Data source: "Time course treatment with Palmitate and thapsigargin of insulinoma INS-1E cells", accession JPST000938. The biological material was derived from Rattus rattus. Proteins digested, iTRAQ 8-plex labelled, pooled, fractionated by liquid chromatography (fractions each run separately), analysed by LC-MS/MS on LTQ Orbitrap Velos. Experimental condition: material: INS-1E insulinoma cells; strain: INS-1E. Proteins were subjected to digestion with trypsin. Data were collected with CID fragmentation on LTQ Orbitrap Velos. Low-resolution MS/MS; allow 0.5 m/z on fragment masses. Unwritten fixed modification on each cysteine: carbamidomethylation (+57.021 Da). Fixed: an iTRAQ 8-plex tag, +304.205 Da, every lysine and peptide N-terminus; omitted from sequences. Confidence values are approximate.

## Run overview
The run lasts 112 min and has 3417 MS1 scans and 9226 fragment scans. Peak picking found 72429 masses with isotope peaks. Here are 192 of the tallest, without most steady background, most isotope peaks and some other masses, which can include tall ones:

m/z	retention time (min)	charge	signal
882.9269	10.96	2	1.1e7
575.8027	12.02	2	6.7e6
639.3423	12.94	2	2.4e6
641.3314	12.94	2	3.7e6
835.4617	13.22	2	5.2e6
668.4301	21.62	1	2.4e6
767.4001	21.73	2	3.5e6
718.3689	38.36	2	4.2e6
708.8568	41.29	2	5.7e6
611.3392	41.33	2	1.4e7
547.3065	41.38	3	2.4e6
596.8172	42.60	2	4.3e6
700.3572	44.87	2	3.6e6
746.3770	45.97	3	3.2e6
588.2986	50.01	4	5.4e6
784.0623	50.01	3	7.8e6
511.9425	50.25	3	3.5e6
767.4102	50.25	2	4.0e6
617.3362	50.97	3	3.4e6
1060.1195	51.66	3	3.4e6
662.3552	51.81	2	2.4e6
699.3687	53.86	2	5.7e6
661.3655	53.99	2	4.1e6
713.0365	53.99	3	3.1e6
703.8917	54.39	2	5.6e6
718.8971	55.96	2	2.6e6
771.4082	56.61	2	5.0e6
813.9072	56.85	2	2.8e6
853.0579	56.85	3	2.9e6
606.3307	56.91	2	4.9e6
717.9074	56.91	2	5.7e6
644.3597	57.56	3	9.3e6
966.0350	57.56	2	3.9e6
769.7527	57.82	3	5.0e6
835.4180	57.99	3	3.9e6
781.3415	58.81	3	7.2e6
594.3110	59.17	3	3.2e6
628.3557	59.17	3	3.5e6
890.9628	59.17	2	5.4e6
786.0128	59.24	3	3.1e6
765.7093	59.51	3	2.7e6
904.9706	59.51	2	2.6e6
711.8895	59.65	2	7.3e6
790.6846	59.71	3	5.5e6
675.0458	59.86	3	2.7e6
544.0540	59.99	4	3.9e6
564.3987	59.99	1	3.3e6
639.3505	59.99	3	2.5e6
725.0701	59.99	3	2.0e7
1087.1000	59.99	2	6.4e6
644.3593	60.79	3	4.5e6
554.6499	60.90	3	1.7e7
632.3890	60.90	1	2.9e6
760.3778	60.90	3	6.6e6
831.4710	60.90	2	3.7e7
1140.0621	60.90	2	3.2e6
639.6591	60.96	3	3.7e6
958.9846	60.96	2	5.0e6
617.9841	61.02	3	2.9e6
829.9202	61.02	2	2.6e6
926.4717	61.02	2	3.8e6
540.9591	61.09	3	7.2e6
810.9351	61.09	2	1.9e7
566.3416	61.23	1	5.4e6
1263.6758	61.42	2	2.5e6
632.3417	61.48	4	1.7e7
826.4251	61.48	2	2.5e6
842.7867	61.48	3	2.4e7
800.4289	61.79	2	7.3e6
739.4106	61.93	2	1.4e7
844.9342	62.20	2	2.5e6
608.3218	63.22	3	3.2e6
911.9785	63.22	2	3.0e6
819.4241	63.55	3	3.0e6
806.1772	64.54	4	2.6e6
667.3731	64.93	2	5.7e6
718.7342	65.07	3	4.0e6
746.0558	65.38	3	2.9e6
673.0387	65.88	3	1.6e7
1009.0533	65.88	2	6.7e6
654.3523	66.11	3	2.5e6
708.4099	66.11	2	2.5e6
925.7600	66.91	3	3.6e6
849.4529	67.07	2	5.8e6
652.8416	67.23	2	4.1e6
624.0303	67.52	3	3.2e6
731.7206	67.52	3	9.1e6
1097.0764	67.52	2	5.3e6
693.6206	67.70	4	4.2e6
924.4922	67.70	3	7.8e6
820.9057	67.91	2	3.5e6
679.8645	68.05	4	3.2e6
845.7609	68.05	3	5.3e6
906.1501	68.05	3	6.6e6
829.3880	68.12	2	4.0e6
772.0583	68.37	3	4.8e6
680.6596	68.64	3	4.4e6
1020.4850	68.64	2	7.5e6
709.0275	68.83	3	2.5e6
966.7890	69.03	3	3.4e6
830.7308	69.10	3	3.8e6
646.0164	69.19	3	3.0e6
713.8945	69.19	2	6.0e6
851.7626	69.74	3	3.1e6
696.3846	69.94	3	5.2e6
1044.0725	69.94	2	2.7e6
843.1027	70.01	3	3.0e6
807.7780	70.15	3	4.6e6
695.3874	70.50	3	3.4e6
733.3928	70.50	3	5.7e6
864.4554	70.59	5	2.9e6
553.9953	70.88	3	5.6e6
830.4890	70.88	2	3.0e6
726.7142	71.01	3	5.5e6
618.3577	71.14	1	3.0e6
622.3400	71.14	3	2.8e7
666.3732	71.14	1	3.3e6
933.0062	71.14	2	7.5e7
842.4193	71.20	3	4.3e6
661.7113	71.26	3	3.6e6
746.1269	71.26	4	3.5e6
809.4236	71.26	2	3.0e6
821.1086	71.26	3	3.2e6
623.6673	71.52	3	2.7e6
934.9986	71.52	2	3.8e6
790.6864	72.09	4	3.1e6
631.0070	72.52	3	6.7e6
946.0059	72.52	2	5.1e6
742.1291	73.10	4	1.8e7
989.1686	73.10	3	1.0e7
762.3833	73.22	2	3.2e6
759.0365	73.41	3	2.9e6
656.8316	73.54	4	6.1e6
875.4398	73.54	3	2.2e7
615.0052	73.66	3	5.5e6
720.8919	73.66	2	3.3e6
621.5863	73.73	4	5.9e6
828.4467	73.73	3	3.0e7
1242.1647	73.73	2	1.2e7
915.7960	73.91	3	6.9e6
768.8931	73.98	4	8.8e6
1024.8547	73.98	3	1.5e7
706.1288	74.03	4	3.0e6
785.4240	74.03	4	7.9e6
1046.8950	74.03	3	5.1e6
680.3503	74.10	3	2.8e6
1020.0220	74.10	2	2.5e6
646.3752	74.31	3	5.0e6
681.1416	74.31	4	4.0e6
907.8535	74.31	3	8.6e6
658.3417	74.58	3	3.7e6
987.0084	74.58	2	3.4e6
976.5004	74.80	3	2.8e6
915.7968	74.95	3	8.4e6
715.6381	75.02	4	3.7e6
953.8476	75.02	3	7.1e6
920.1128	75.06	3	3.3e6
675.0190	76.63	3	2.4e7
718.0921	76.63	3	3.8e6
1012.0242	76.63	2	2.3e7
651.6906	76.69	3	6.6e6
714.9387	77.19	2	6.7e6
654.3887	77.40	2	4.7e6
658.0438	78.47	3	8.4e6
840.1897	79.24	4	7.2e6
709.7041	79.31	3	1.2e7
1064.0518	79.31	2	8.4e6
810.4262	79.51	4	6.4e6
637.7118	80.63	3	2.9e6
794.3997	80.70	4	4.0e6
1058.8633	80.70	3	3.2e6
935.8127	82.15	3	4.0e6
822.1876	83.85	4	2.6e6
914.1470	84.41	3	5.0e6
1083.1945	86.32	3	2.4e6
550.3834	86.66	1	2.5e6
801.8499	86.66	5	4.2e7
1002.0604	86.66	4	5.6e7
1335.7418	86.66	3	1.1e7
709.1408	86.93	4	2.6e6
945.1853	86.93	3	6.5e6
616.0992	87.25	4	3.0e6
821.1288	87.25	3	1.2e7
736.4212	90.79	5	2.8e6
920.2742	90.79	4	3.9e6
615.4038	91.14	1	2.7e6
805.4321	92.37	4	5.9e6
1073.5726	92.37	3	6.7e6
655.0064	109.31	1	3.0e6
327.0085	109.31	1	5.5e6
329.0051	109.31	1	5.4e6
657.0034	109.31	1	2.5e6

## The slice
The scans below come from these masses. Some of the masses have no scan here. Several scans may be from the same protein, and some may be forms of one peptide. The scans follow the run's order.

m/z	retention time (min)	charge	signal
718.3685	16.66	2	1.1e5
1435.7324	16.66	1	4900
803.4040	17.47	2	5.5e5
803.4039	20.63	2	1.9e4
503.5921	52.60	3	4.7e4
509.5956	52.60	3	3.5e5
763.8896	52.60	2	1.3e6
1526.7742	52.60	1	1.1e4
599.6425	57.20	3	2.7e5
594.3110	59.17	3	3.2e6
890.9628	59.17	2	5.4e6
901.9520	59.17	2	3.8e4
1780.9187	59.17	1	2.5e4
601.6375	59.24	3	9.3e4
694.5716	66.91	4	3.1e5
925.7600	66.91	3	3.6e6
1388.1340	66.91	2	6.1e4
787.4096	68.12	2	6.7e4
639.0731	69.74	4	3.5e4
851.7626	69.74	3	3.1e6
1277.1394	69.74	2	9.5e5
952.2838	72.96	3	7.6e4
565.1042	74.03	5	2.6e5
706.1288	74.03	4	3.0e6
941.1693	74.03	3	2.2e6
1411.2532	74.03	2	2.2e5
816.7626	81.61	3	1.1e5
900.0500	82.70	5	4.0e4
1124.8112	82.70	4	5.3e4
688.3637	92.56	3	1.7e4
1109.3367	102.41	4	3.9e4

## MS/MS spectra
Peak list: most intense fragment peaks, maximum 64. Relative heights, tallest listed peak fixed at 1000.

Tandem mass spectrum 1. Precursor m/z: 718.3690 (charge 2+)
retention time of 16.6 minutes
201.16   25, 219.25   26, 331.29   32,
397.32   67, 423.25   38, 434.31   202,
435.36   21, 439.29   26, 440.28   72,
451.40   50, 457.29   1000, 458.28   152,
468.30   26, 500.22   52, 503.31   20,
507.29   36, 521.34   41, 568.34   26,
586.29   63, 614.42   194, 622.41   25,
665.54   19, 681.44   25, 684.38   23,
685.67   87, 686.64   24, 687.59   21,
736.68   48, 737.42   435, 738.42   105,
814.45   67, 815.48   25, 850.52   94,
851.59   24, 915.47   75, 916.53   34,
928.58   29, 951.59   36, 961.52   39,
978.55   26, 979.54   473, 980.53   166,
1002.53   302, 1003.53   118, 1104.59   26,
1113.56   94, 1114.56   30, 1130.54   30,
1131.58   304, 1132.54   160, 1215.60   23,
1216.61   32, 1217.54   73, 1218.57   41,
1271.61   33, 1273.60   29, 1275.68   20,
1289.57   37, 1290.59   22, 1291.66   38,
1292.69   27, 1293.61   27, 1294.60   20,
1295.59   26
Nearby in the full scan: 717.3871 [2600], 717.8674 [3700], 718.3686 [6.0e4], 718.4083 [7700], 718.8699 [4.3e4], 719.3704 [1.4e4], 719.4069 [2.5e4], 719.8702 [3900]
Ion assignments: 457.29 is y5; 586.29 is y6 +E; 814.45 is y8 +DL; 915.47 is y9 +T; 1002.53 is y10 +S; 434.31 is b1 +E; 521.34 is b2 +S; 622.41 is b3 +T; 737.42 is b4 +D; 850.52 is b5 +L; 979.54 is b6 +E; 439.29 is y5-H2O; 440.28 is y5-NH3; 568.34 is y6-H2O; 681.44 is y7-H2O; 503.31 is b2-H2O; 961.52 is b6-H2O; 951.59 is a6; 435.36 is b1 isotope; 738.42 is b4 isotope; 815.48 is y8 isotope; 851.59 is b5 isotope; 916.53 is y9 isotope; 980.53 is b6 isotope; 1003.53 is y10 isotope
Assignment: ESTDLEPGAGR 0.99

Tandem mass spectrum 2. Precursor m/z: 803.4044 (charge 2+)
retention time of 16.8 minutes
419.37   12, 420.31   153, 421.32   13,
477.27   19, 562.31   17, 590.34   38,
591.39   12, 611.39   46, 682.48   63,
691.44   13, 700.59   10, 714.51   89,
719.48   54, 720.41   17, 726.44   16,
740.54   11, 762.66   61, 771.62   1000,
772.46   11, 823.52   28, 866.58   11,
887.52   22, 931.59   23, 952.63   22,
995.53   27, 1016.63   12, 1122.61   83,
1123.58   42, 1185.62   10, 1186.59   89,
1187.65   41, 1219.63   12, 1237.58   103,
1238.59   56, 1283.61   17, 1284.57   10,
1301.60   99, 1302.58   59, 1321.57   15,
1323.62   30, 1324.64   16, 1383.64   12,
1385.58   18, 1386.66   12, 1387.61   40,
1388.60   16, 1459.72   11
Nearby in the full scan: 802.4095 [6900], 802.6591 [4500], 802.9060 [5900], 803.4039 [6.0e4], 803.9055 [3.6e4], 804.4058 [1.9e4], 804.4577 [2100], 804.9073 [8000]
Ion assignments: 611.39 is y2 +KC; 887.52 is y4 +M[+15.9949]E; 1186.59 is y7 +GLE; 420.31 is b1 +D; 590.34 is b3 +GL; 719.48 is b4 +E; 995.53 is b6 +M[+15.9949]E; 714.51 is b7++ +K; 421.32 is b1 isotope; 591.39 is b3 isotope; 720.41 is b4 isotope; 1187.65 is y7 isotope
Assignment: DGLEM[+15.9949]EKC 0.99

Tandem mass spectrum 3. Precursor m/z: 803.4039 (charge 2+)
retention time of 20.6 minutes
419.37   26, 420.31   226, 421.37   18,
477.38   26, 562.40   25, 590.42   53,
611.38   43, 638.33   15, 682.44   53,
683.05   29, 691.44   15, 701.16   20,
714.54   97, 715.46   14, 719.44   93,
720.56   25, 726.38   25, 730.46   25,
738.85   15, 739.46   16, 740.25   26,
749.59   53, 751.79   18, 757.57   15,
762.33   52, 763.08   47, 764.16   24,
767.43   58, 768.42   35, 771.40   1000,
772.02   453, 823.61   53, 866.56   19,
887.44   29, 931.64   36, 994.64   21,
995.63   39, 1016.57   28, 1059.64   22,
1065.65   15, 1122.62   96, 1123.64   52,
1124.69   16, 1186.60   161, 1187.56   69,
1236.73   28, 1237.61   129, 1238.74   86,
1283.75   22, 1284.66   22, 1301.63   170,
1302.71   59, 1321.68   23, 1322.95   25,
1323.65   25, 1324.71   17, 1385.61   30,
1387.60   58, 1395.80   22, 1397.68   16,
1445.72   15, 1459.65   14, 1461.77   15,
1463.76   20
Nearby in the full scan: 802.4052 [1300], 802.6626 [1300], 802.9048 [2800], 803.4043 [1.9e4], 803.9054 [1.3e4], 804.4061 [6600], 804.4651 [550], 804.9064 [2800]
Same precursor as scan 2, but 4 min later. The peaks in common include that scan's b1, b3, b4, b6, b7++, y2, y4 and y7.
Ion assignments: 611.38 is y2 +KC; 887.44 is y4 +M[+15.9949]E; 1016.57 is y5 +E; 1186.60 is y7 +GL; 420.31 is b1 +D; 477.38 is b2 +G; 590.42 is b3 +L; 719.44 is b4 +E; 866.56 is b5 +M[+15.9949]; 995.63 is b6 +E; 714.54 is b7++ +K; 562.40 is a3; 421.37 is b1 isotope; 720.56 is b4 isotope; 1187.56 is y7 isotope
Assignment: DGLEM[+15.9949]EKC 0.99

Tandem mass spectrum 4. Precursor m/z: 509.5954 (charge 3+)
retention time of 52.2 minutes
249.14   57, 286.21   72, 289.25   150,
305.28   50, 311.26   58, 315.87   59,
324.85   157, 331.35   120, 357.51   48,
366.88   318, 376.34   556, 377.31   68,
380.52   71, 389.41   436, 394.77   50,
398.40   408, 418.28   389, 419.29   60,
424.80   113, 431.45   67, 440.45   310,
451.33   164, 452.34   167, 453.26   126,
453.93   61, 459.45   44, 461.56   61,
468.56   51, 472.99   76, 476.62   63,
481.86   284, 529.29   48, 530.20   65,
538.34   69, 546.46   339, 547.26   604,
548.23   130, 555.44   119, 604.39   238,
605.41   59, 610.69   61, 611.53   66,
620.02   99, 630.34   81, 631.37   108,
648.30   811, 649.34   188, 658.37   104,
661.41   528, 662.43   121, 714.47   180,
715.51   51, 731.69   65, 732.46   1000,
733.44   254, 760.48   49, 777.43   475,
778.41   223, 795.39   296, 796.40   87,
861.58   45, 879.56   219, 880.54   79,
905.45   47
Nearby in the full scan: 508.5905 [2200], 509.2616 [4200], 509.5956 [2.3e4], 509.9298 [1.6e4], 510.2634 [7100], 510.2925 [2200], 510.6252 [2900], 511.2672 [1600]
Ion assignments: 289.25 is y2 +NR; 418.28 is y3 +E; 547.26 is y4 +E; 648.30 is y5 +T; 324.85 is y5++; 795.39 is y6 +F; 398.40 is y6++; 376.34 is b1 +A; 604.39 is b3 +LD; 661.41 is b4 +G; 331.35 is b4++; 732.46 is b5 +A; 366.88 is b5++; 879.56 is b6 +F; 440.45 is b6++; 555.44 is b8++ +TE; 620.02 is b9++ +E; 529.29 is y4-H2O; 630.34 is y5-H2O; 424.80 is y7-H2O++; 905.45 is y8-H2O; 714.47 is b5-H2O; 481.86 is b7-H2O++; 546.46 is b8-H2O++; 377.31 is b1 isotope; 419.29 is y3 isotope; 548.23 is y4 isotope; 605.41 is b3 isotope; 649.34 is y5 isotope; 662.43 is b4 isotope; 715.51 is b5-H2O isotope; 733.44 is b5 isotope; 796.40 is y6 isotope; 880.54 is b6 isotope
Assignment: ALDGAFTEENR 0.99

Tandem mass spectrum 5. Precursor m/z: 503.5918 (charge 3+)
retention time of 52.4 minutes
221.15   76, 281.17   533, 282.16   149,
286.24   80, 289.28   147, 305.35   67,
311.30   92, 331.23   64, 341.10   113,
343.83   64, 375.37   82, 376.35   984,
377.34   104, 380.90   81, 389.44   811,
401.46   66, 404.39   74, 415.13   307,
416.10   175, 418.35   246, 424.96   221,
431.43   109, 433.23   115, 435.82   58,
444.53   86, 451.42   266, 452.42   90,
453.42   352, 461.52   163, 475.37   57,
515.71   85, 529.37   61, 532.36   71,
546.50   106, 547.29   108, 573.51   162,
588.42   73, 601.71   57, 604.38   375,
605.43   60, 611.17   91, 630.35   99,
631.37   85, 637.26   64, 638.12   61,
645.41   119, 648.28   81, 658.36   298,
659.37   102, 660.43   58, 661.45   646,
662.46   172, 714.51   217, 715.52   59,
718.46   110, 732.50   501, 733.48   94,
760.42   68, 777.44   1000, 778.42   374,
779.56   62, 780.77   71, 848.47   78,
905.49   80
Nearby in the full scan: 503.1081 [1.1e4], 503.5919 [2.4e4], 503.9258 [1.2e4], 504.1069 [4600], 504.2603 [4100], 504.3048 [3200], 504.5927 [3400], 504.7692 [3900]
Ion assignments: no ion series assigned
Assignment: unassigned

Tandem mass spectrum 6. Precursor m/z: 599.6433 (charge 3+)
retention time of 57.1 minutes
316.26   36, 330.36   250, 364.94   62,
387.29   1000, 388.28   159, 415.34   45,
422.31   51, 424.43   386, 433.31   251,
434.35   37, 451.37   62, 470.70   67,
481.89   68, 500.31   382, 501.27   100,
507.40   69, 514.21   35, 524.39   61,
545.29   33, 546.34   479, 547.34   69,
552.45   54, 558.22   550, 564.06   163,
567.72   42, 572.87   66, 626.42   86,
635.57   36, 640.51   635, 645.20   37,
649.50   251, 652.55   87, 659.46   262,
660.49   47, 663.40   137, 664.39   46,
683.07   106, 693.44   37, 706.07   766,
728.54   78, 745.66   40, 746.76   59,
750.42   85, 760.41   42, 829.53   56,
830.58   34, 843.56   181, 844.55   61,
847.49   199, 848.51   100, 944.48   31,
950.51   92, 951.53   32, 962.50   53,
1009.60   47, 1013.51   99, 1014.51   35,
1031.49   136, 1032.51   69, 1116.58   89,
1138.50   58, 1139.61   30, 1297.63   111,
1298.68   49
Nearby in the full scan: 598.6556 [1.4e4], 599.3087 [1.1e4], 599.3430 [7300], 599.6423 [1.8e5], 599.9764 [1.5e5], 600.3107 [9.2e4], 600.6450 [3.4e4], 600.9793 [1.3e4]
Ion assignments: no ion series assigned
Assignment: unassigned

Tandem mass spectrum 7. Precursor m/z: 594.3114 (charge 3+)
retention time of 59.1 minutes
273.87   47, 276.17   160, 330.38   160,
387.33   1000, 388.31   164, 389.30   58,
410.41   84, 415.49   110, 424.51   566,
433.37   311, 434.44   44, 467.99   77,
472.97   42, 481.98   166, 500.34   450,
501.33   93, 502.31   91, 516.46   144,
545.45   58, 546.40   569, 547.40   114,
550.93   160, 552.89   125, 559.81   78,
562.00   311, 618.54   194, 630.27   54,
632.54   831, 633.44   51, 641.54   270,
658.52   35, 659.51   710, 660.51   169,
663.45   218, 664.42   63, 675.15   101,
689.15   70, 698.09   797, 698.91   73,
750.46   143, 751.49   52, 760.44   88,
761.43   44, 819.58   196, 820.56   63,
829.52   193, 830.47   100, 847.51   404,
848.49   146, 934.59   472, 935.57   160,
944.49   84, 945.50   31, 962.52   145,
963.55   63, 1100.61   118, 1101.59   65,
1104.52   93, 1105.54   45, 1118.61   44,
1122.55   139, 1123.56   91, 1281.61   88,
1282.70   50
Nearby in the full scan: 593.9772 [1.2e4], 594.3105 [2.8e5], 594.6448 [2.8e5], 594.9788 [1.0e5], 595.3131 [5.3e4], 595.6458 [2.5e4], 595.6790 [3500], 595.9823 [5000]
Ion assignments: 387.33 is y3 +PDR; 500.34 is y4 +I; 663.45 is y5 +Y; 750.46 is y6 +S; 847.51 is y7 +P; 424.51 is y7++; 962.52 is y8 +D; 481.98 is y8++; 1122.55 is y9 +C; 562.00 is y9++; 618.54 is y10++ +I; 675.15 is y11++ +L; 433.37 is b1 +Q; 546.40 is b2 +L; 659.51 is b3 +I; 330.38 is b3++; 819.58 is b4 +C; 410.41 is b4++; 934.59 is b5 +D; 516.46 is b6++ +P; 1118.61 is b7 +S; 559.81 is b7++; 1281.61 is b8 +Y; 698.09 is b9++ +I; 829.52 is y7-H2O; 415.49 is y7-H2O++; 944.49 is y8-H2O; 472.97 is y8-H2O++; 1104.52 is y9-H2O; 552.89 is y9-H2O++; 1100.61 is b7-H2O; 550.93 is b7-H2O++; 632.54 is b8-H2O++; 689.15 is b9-H2O++; 641.54 is b3-H2O or b8++; 388.31 is y3 isotope; 434.44 is b1 isotope; 501.33 is y4 isotope; 547.40 is b2 isotope; 660.51 is b3 isotope; 664.42 is y5 isotope; 751.49 is y6 isotope; 820.56 is b4 isotope; 830.47 is y7-H2O isotope; 848.49 is y7 isotope; 935.57 is b5 isotope; 963.55 is y8 isotope; 1123.56 is y9 isotope; 1282.70 is b8 isotope
Assignment: QLICDPSYIPDR 0.99

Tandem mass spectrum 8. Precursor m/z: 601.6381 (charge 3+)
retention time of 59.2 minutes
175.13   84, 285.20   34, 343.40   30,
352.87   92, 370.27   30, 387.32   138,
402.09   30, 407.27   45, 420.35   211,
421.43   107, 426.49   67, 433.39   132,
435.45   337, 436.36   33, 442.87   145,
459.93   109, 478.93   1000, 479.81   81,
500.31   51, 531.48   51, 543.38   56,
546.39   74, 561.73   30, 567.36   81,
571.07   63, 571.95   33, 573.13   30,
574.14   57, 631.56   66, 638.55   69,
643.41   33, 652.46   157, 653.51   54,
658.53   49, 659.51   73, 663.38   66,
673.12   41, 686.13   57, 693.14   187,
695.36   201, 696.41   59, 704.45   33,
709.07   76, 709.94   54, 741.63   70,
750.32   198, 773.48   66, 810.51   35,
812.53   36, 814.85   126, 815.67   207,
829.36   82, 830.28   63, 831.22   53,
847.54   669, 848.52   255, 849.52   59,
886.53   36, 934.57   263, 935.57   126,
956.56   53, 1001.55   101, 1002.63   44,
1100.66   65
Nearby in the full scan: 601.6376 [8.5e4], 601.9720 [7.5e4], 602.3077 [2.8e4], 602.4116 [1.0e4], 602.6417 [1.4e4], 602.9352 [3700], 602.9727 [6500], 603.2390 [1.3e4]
Compared with scan 7, this peptide measures about 21.98 Da heavier. Recurring here: that scan's b1, b2, b3, y3, y4, y5, y6 and y7. Shifted by that mass, divided by the ion's charge: scan 7's b5 to 956.56, b7++ to 571.07, b9++ to 709.07, y11++ to 686.13.
Ion assignments: 175.13 is y1 +R; 387.32 is y3 +PD; 500.31 is y4 +I; 663.38 is y5 +Y; 750.32 is y6 +S; 847.54 is y7 +P; 686.13 is y11++; 433.39 is b1 +Q; 546.39 is b2 +L; 659.51 is b3 +I; 956.56 is b5 +CD[+21.9819]; 478.93 is b5++; 571.07 is b7++ +PS; 652.46 is b8++ +Y; 709.07 is b9++ +I; 814.85 is b11++ +PD; 370.27 is y3-NH3; 643.41 is b8-H2O++; 631.56 is a3; 848.52 is y7 isotope
Assignment: QLICDPSYIPDR, carrying a sodium ion in place of a proton (+21.982 Da) at an undetermined site 0.90

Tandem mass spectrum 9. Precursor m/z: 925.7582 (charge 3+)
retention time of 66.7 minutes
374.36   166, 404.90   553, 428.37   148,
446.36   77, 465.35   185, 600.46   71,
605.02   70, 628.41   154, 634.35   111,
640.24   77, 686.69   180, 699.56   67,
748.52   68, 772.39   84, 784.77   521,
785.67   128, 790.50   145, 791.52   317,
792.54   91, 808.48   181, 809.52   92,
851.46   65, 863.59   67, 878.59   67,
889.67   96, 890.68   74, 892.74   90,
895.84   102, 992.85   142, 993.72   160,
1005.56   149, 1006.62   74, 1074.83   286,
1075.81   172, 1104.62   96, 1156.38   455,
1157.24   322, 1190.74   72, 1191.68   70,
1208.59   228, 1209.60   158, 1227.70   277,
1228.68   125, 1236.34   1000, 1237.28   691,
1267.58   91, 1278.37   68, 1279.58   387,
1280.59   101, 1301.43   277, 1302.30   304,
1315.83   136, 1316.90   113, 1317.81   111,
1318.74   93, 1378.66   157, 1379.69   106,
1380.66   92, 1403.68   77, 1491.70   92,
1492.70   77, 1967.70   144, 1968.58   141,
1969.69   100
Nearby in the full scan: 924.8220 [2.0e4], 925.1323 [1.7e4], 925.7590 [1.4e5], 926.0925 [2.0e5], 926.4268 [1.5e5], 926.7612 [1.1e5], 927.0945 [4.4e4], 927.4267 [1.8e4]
Ion assignments: 446.36 is y3 +RDR; 808.48 is y6 +SCD; 404.90 is y6++; 699.56 is y11++; 784.77 is y13++ +AV; 892.74 is y15++ +TD; 1074.83 is y18++ +YSN; 1156.38 is y19++ +Y; 465.35 is b1 +C; 628.41 is b2 +Y; 791.52 is b3 +Y; 878.59 is b4 +S; 1208.59 is b7 +NTD; 605.02 is b7++; 1279.58 is b8 +A; 1378.66 is b9 +V; 1491.70 is b10 +I; 1301.43 is b19++; 428.37 is y3-H2O; 790.50 is y6-H2O; 1005.56 is y8-NH3; 1104.62 is y9-NH3; 1267.58 is y10-NH3; 1190.74 is b7-H2O; 600.46 is a2; 792.54 is b3 isotope; 809.52 is y6 isotope; 1006.62 is y8-NH3 isotope; 1209.60 is b7 isotope; 1280.59 is b8 isotope; 1379.69 is b9 isotope; 1492.70 is b10 isotope
Assignment: CYYSNTDAVIYVVDSCDRDR 0.99

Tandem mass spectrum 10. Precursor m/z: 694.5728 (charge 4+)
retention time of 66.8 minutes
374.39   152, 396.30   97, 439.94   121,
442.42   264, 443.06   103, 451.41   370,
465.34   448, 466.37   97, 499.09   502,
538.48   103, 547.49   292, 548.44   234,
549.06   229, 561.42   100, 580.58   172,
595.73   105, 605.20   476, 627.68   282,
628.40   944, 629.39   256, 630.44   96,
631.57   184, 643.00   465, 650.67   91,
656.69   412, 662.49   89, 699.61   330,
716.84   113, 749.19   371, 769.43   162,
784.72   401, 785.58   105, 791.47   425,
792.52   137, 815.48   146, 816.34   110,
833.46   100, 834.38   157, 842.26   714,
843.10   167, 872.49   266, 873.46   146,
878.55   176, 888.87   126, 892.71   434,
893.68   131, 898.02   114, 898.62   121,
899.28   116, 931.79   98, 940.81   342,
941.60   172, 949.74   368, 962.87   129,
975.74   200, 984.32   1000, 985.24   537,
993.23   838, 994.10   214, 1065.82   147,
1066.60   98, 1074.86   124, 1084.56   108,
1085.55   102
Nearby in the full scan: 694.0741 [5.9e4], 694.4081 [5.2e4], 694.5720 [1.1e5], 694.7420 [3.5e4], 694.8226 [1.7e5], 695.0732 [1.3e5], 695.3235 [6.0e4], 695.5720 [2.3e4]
The same neutral mass as scan 9, at another charge and at about the same time. Shared peaks include that scan's b1, b2, b3, b4, y11++, y13++, y15++ and y18++.
Ion assignments: 561.42 is y4; 643.00 is y10++; 699.61 is y11++ +I; 749.19 is y12++ +V; 784.72 is y13++ +A; 842.26 is y14++ +D; 892.71 is y15++ +T; 949.74 is y16++ +N; 993.23 is y17++ +S; 1074.86 is y18++ +Y; 465.34 is b1 +C; 628.40 is b2 +Y; 791.47 is b3 +Y; 878.55 is b4 +S; 466.37 is b1 isotope; 629.39 is b2 isotope; 792.52 is b3 isotope
Assignment: CYYSNTDAVIYVVDSCDRDR 0.99

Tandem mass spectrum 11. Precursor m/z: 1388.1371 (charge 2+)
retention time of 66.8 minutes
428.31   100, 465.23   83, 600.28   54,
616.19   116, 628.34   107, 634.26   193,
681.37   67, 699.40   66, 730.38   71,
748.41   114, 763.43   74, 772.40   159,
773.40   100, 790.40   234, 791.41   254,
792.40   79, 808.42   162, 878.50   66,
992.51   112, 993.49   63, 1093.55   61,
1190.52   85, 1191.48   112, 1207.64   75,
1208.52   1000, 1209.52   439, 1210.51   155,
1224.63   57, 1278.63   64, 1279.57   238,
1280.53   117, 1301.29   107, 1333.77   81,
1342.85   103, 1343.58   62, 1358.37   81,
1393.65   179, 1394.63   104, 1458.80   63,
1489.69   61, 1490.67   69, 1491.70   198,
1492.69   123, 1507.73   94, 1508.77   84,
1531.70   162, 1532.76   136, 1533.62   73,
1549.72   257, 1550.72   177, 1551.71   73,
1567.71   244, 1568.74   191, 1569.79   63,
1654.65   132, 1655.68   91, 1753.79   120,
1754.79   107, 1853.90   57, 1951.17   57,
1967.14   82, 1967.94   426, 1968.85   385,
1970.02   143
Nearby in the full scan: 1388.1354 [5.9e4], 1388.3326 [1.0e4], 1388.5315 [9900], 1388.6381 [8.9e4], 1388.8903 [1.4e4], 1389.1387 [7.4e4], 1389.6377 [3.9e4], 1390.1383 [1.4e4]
The same neutral mass as scan 10, in a different charge state and at about the same time. The peaks in common include that scan's b1, b2, b3, b4 and y11++.
Ion assignments: 808.42 is y6; 699.40 is y11++; 1567.71 is y13 +AV; 465.23 is b1 +C; 628.34 is b2 +Y; 791.41 is b3 +Y; 878.50 is b4 +S; 992.51 is b5 +N; 1093.55 is b6 +T; 1208.52 is b7 +D; 1279.57 is b8 +A; 1491.70 is b10 +VI; 1654.65 is b11 +Y; 1753.79 is b12 +V; 1967.94 is b14 +VD; 1301.29 is b19++; 428.31 is y3-H2O; 790.40 is y6-H2O; 1549.72 is y13-H2O; 1190.52 is b7-H2O; 1191.48 is b7-NH3; 600.28 is a2; 763.43 is a3; 792.40 is b3 isotope; 993.49 is b5 isotope; 1209.52 is b7 isotope; 1280.53 is b8 isotope; 1492.69 is b10 isotope; 1568.74 is y13 isotope; 1655.68 is b11 isotope; 1754.79 is b12 isotope; 1968.85 is b14 isotope
Assignment: CYYSNTDAVIYVVDSCDRDR 0.99

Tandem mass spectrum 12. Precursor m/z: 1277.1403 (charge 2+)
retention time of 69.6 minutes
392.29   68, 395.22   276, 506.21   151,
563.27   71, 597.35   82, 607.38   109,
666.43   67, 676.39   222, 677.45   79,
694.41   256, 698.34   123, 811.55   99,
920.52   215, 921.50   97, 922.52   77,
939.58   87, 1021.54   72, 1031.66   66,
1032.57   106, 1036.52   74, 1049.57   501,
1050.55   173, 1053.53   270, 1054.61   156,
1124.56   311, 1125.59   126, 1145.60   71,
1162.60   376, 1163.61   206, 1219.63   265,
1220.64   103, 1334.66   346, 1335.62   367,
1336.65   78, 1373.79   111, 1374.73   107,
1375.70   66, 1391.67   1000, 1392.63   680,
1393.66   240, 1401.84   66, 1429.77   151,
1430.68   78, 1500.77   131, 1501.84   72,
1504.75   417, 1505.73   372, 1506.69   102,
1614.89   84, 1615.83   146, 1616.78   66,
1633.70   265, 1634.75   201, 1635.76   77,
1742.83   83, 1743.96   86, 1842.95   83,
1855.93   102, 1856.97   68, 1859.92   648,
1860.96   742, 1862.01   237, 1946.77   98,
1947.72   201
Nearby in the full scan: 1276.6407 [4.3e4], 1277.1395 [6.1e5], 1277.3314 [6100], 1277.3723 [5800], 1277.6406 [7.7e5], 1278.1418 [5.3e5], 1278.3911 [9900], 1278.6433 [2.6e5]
Ion assignments: 395.22 is y3 +YGR; 597.35 is y5 +SD; 698.34 is y6 +T; 811.55 is y7 +L; 939.58 is y8 +Q; 1053.53 is y9 +N; 1124.56 is y10 +A; 1334.66 is y12 +PL; 1391.67 is y13 +G; 1504.75 is y14 +L; 1633.70 is y15 +E; 1859.92 is y17 +PE; 392.29 is b1 +S; 506.21 is b2 +N; 607.38 is b3 +T; 694.41 is b4 +S; 920.52 is b6 +PE; 1049.57 is b7 +E; 1162.60 is b8 +L; 1219.63 is b9 +G; 1429.77 is b11 +PL; 1500.77 is b12 +A; 1614.89 is b13 +N; 1742.83 is b14 +Q; 1855.93 is b15 +L; 1036.52 is y9-NH3; 1373.79 is y13-H2O; 1615.83 is y15-H2O; 1842.95 is y17-NH3; 676.39 is b4-H2O; 1031.66 is b7-H2O; 1032.57 is b7-NH3; 1145.60 is b8-NH3; 666.43 is a4; 1021.54 is a7; 1401.84 is a11; 1050.55 is b7 isotope; 1054.61 is y9 isotope; 1125.59 is y10 isotope; 1163.61 is b8 isotope; 1392.63 is y13 isotope; 1430.68 is b11 isotope; 1501.84 is b12 isotope; 1505.73 is y14 isotope; 1634.75 is y15 isotope; 1743.96 is b14 isotope; 1856.97 is b15 isotope; 1860.96 is y17 isotope
Assignment: SNTSPEELGPLANQLTSDYGR 0.99

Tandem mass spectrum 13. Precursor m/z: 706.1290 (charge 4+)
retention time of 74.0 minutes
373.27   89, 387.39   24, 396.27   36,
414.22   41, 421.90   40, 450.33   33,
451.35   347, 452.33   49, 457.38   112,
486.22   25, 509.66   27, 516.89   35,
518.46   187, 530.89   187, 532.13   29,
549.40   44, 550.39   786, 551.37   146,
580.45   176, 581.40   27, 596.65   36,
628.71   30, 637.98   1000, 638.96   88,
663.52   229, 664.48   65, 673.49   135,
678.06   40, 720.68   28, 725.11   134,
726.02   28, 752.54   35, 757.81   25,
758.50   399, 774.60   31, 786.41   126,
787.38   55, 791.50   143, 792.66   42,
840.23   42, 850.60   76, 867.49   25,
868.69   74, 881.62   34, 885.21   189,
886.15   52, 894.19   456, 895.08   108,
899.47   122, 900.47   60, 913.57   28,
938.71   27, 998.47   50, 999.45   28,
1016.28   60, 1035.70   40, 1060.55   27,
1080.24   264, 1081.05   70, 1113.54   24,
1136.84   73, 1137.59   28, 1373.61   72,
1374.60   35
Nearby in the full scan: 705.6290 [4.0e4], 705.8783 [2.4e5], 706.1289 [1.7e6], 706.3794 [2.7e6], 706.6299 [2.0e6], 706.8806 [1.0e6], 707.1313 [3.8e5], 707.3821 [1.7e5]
Ion assignments: 451.35 is y1 +K; 550.39 is y2 +V; 663.52 is y3 +I; 791.50 is y4 +Q; 396.27 is y4++; 938.71 is y5 +F; 1035.70 is y6 +P; 518.46 is y6++; 725.11 is y10++; 881.62 is y13++ +VDV; 913.57 is b6; 457.38 is b6++; 1060.55 is b7 +F; 530.89 is b7++; 580.45 is b8++ +V; 637.98 is b9++ +D; 1373.61 is b10 +V; 850.60 is b13++ +PND; 894.19 is b14++ +S; 1080.24 is b17++ +PFQ; 885.21 is b14-H2O++; 452.33 is y1 isotope; 551.37 is y2 isotope; 664.48 is y3 isotope; 792.66 is y4 isotope; 1374.60 is b10 isotope
Assignment: DHGDLAFVDVPNDSPFQIVK 0.99

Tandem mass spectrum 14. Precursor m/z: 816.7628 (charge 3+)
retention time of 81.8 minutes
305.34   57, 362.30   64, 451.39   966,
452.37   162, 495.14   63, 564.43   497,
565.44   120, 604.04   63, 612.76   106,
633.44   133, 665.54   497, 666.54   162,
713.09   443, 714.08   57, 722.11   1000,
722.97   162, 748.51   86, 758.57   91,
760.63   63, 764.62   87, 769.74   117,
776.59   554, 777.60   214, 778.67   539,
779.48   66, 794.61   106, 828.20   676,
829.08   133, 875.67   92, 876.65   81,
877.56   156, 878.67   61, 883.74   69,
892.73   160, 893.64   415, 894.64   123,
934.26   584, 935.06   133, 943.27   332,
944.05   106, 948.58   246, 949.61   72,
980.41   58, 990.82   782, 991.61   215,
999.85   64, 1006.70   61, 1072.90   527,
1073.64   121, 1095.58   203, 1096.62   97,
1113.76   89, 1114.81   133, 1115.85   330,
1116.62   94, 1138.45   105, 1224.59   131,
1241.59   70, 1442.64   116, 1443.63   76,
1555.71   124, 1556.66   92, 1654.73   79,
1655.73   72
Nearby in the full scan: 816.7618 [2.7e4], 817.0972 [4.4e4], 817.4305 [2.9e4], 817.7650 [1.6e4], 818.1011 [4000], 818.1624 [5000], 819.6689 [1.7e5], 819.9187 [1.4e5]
Ion assignments: 451.39 is y1 +K; 564.43 is y2 +L; 665.54 is y3 +T; 794.61 is y4 +E; 893.64 is y5 +V; 1006.70 is y6 +L; 362.30 is b1 +G; 633.44 is b4 +TGL; 748.51 is b5 +D; 877.56 is b6 +E; 948.58 is b7 +A; 1095.58 is b8 +M[+15.9949]; 1224.59 is b9 +E; 612.76 is b9++; 1442.64 is b10 +W[+31.9898]; 722.11 is b10++; 1555.71 is b11 +L; 778.67 is b11++; 1654.73 is b12 +V; 828.20 is b12++; 892.73 is b13++ +E; 943.27 is b14++ +T; 999.85 is b15++ +L; 776.59 is y4-H2O; 875.67 is y5-H2O; 713.09 is b10-H2O++; 883.74 is b13-H2O++; 934.26 is b14-H2O++; 990.82 is b15-H2O++; 452.37 is y1 isotope; 565.44 is y2 isotope; 666.54 is y3 isotope; 777.60 is y4-H2O isotope; 878.67 is b6 isotope; 894.64 is y5 isotope; 949.61 is b7 isotope; 1096.62 is b8 isotope; 1443.63 is b10 isotope; 1556.66 is b11 isotope; 1655.73 is b12 isotope
Assignment: GTGLDEAM[+15.9949]EW[+31.9898]LVETLK 0.90

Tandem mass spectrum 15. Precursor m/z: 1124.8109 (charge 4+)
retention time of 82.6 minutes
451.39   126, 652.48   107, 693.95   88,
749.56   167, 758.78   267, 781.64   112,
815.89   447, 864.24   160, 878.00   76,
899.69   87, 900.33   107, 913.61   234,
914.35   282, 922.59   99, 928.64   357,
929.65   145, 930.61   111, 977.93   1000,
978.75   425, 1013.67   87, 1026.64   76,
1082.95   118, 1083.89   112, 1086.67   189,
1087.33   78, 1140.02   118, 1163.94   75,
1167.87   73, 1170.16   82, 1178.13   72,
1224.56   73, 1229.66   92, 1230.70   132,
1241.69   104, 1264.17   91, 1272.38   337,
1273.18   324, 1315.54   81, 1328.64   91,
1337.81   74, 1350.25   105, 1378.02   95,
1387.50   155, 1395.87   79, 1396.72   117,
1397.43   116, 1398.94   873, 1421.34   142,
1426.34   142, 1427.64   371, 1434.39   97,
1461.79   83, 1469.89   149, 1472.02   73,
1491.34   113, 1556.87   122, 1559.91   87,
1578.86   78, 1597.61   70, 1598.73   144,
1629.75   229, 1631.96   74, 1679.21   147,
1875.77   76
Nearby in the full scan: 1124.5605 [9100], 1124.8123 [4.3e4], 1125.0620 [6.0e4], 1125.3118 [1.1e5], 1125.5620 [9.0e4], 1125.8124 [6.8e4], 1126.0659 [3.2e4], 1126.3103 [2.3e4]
Ion assignments: 451.39 is y1 +K; 652.48 is y3 +NS; 781.64 is y4 +E; 928.64 is y5 +M[+15.9949]; 1229.66 is y8 +DSV; 1559.91 is y11 +GCL; 1272.38 is y19++; 1434.39 is y22++ +PVQ; 1491.34 is y23++ +N; 693.95 is b9++; 758.78 is b10++ +E; 1629.75 is b11 +N; 815.89 is b11++; 864.24 is b12++ +P; 913.61 is b13++ +V; 977.93 is b14++ +Q; 1082.95 is b16++ +PI; 1140.02 is b17++ +N; 1395.87 is b21++; 1013.67 is b6-H2O; 929.65 is y5 isotope
Assignment: QLETVRELLENPVQPINDM[+15.9949]SYFGCLDSVM[+15.9949]ENSK 0.99

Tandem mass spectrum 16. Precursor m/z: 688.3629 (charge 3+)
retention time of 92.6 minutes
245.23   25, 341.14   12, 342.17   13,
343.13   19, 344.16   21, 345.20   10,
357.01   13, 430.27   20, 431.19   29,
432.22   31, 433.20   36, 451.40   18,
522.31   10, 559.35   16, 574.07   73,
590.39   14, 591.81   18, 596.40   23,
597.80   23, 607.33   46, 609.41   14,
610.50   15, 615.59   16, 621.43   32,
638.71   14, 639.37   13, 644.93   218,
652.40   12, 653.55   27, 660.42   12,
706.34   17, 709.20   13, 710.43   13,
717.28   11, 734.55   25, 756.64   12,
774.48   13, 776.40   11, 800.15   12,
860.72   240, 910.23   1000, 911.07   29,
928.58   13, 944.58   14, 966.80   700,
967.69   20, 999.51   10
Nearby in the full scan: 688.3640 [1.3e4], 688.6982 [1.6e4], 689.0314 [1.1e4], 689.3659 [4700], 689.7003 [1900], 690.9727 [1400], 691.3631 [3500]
Ion assignments: 245.23 is y2 +LL; 344.16 is y3 +V; 596.40 is y5 +DH; 621.43 is b8++; 734.55 is b10++ +LL; 860.72 is b12++ +DH; 910.23 is b13++ +V; 966.80 is b14++ +L; 644.93 is b14+++
Assignment: ECANGYLELLDHVLL 0.80

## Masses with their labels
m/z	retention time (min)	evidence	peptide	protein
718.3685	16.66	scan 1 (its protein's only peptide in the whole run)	ESTDLEPGAGR	Dock8 (rests on one peptide)
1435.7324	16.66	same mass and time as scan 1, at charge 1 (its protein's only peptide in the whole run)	ESTDLEPGAGR	Dock8 (rests on one peptide)
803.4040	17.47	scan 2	DGLEM[+15.9949]EKC	Tpt1
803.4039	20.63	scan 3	DGLEM[+15.9949]EKC	Tpt1
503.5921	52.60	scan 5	unknown	-
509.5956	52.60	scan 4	ALDGAFTEENR	Tln1
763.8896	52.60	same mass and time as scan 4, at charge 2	ALDGAFTEENR	Tln1
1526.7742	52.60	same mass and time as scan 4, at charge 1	ALDGAFTEENR	Tln1
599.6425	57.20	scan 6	unknown	-
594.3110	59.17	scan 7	QLICDPSYIPDR	Gdi1
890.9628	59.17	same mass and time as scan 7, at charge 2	QLICDPSYIPDR	Gdi1
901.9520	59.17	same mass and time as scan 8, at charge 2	QLICDPSYIPDR plus a sodium ion in place of a proton (+21.982 Da), site not determined	Gdi1
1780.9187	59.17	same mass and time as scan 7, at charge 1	QLICDPSYIPDR	Gdi1
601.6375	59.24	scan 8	QLICDPSYIPDR and a sodium ion in place of a proton (+21.982 Da), position not fixed by the fragments	Gdi1
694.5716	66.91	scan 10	CYYSNTDAVIYVVDSCDRDR	Arl1
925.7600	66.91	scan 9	CYYSNTDAVIYVVDSCDRDR	Arl1
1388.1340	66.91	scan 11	CYYSNTDAVIYVVDSCDRDR	Arl1
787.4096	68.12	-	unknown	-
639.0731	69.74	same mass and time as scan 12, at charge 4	SNTSPEELGPLANQLTSDYGR	Tln1
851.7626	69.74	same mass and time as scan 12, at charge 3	SNTSPEELGPLANQLTSDYGR	Tln1
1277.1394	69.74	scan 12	SNTSPEELGPLANQLTSDYGR	Tln1
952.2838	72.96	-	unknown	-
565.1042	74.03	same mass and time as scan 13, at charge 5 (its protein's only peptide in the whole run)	DHGDLAFVDVPNDSPFQIVK	Arg1 (rests on one peptide)
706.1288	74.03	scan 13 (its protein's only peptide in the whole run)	DHGDLAFVDVPNDSPFQIVK	Arg1 (rests on one peptide)
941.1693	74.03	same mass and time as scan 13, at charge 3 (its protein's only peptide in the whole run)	DHGDLAFVDVPNDSPFQIVK	Arg1 (rests on one peptide)
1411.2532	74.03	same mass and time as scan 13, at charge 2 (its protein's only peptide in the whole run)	DHGDLAFVDVPNDSPFQIVK	Arg1 (rests on one peptide)
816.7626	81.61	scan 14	GTGLDEAM[+15.9949]EW[+31.9898]LVETLK	Arl1
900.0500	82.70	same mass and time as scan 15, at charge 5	QLETVRELLENPVQPINDM[+15.9949]SYFGCLDSVM[+15.9949]ENSK	Tln1
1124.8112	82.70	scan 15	QLETVRELLENPVQPINDM[+15.9949]SYFGCLDSVM[+15.9949]ENSK	Tln1
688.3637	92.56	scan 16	ECANGYLELLDHVLL (uncertain)	Tln1, if the peptide is right
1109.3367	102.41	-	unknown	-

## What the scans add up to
- Scans 4, 12 and 15: 3 peptides of Talin 1 (Tln1, G3V852, Rattus norvegicus). These scans cover residues 1418-1450, 1594-1604 and 1924-1944 of its 2590 residues. Scan 16 may belong here too.
- Scans 9, 10, 11 and 14: 2 peptides of ADP-ribosylation factor-like protein 1 (Arl1, P61212, Rattus norvegicus). These scans cover residues 80-99 and 163-178 of its 181 residues.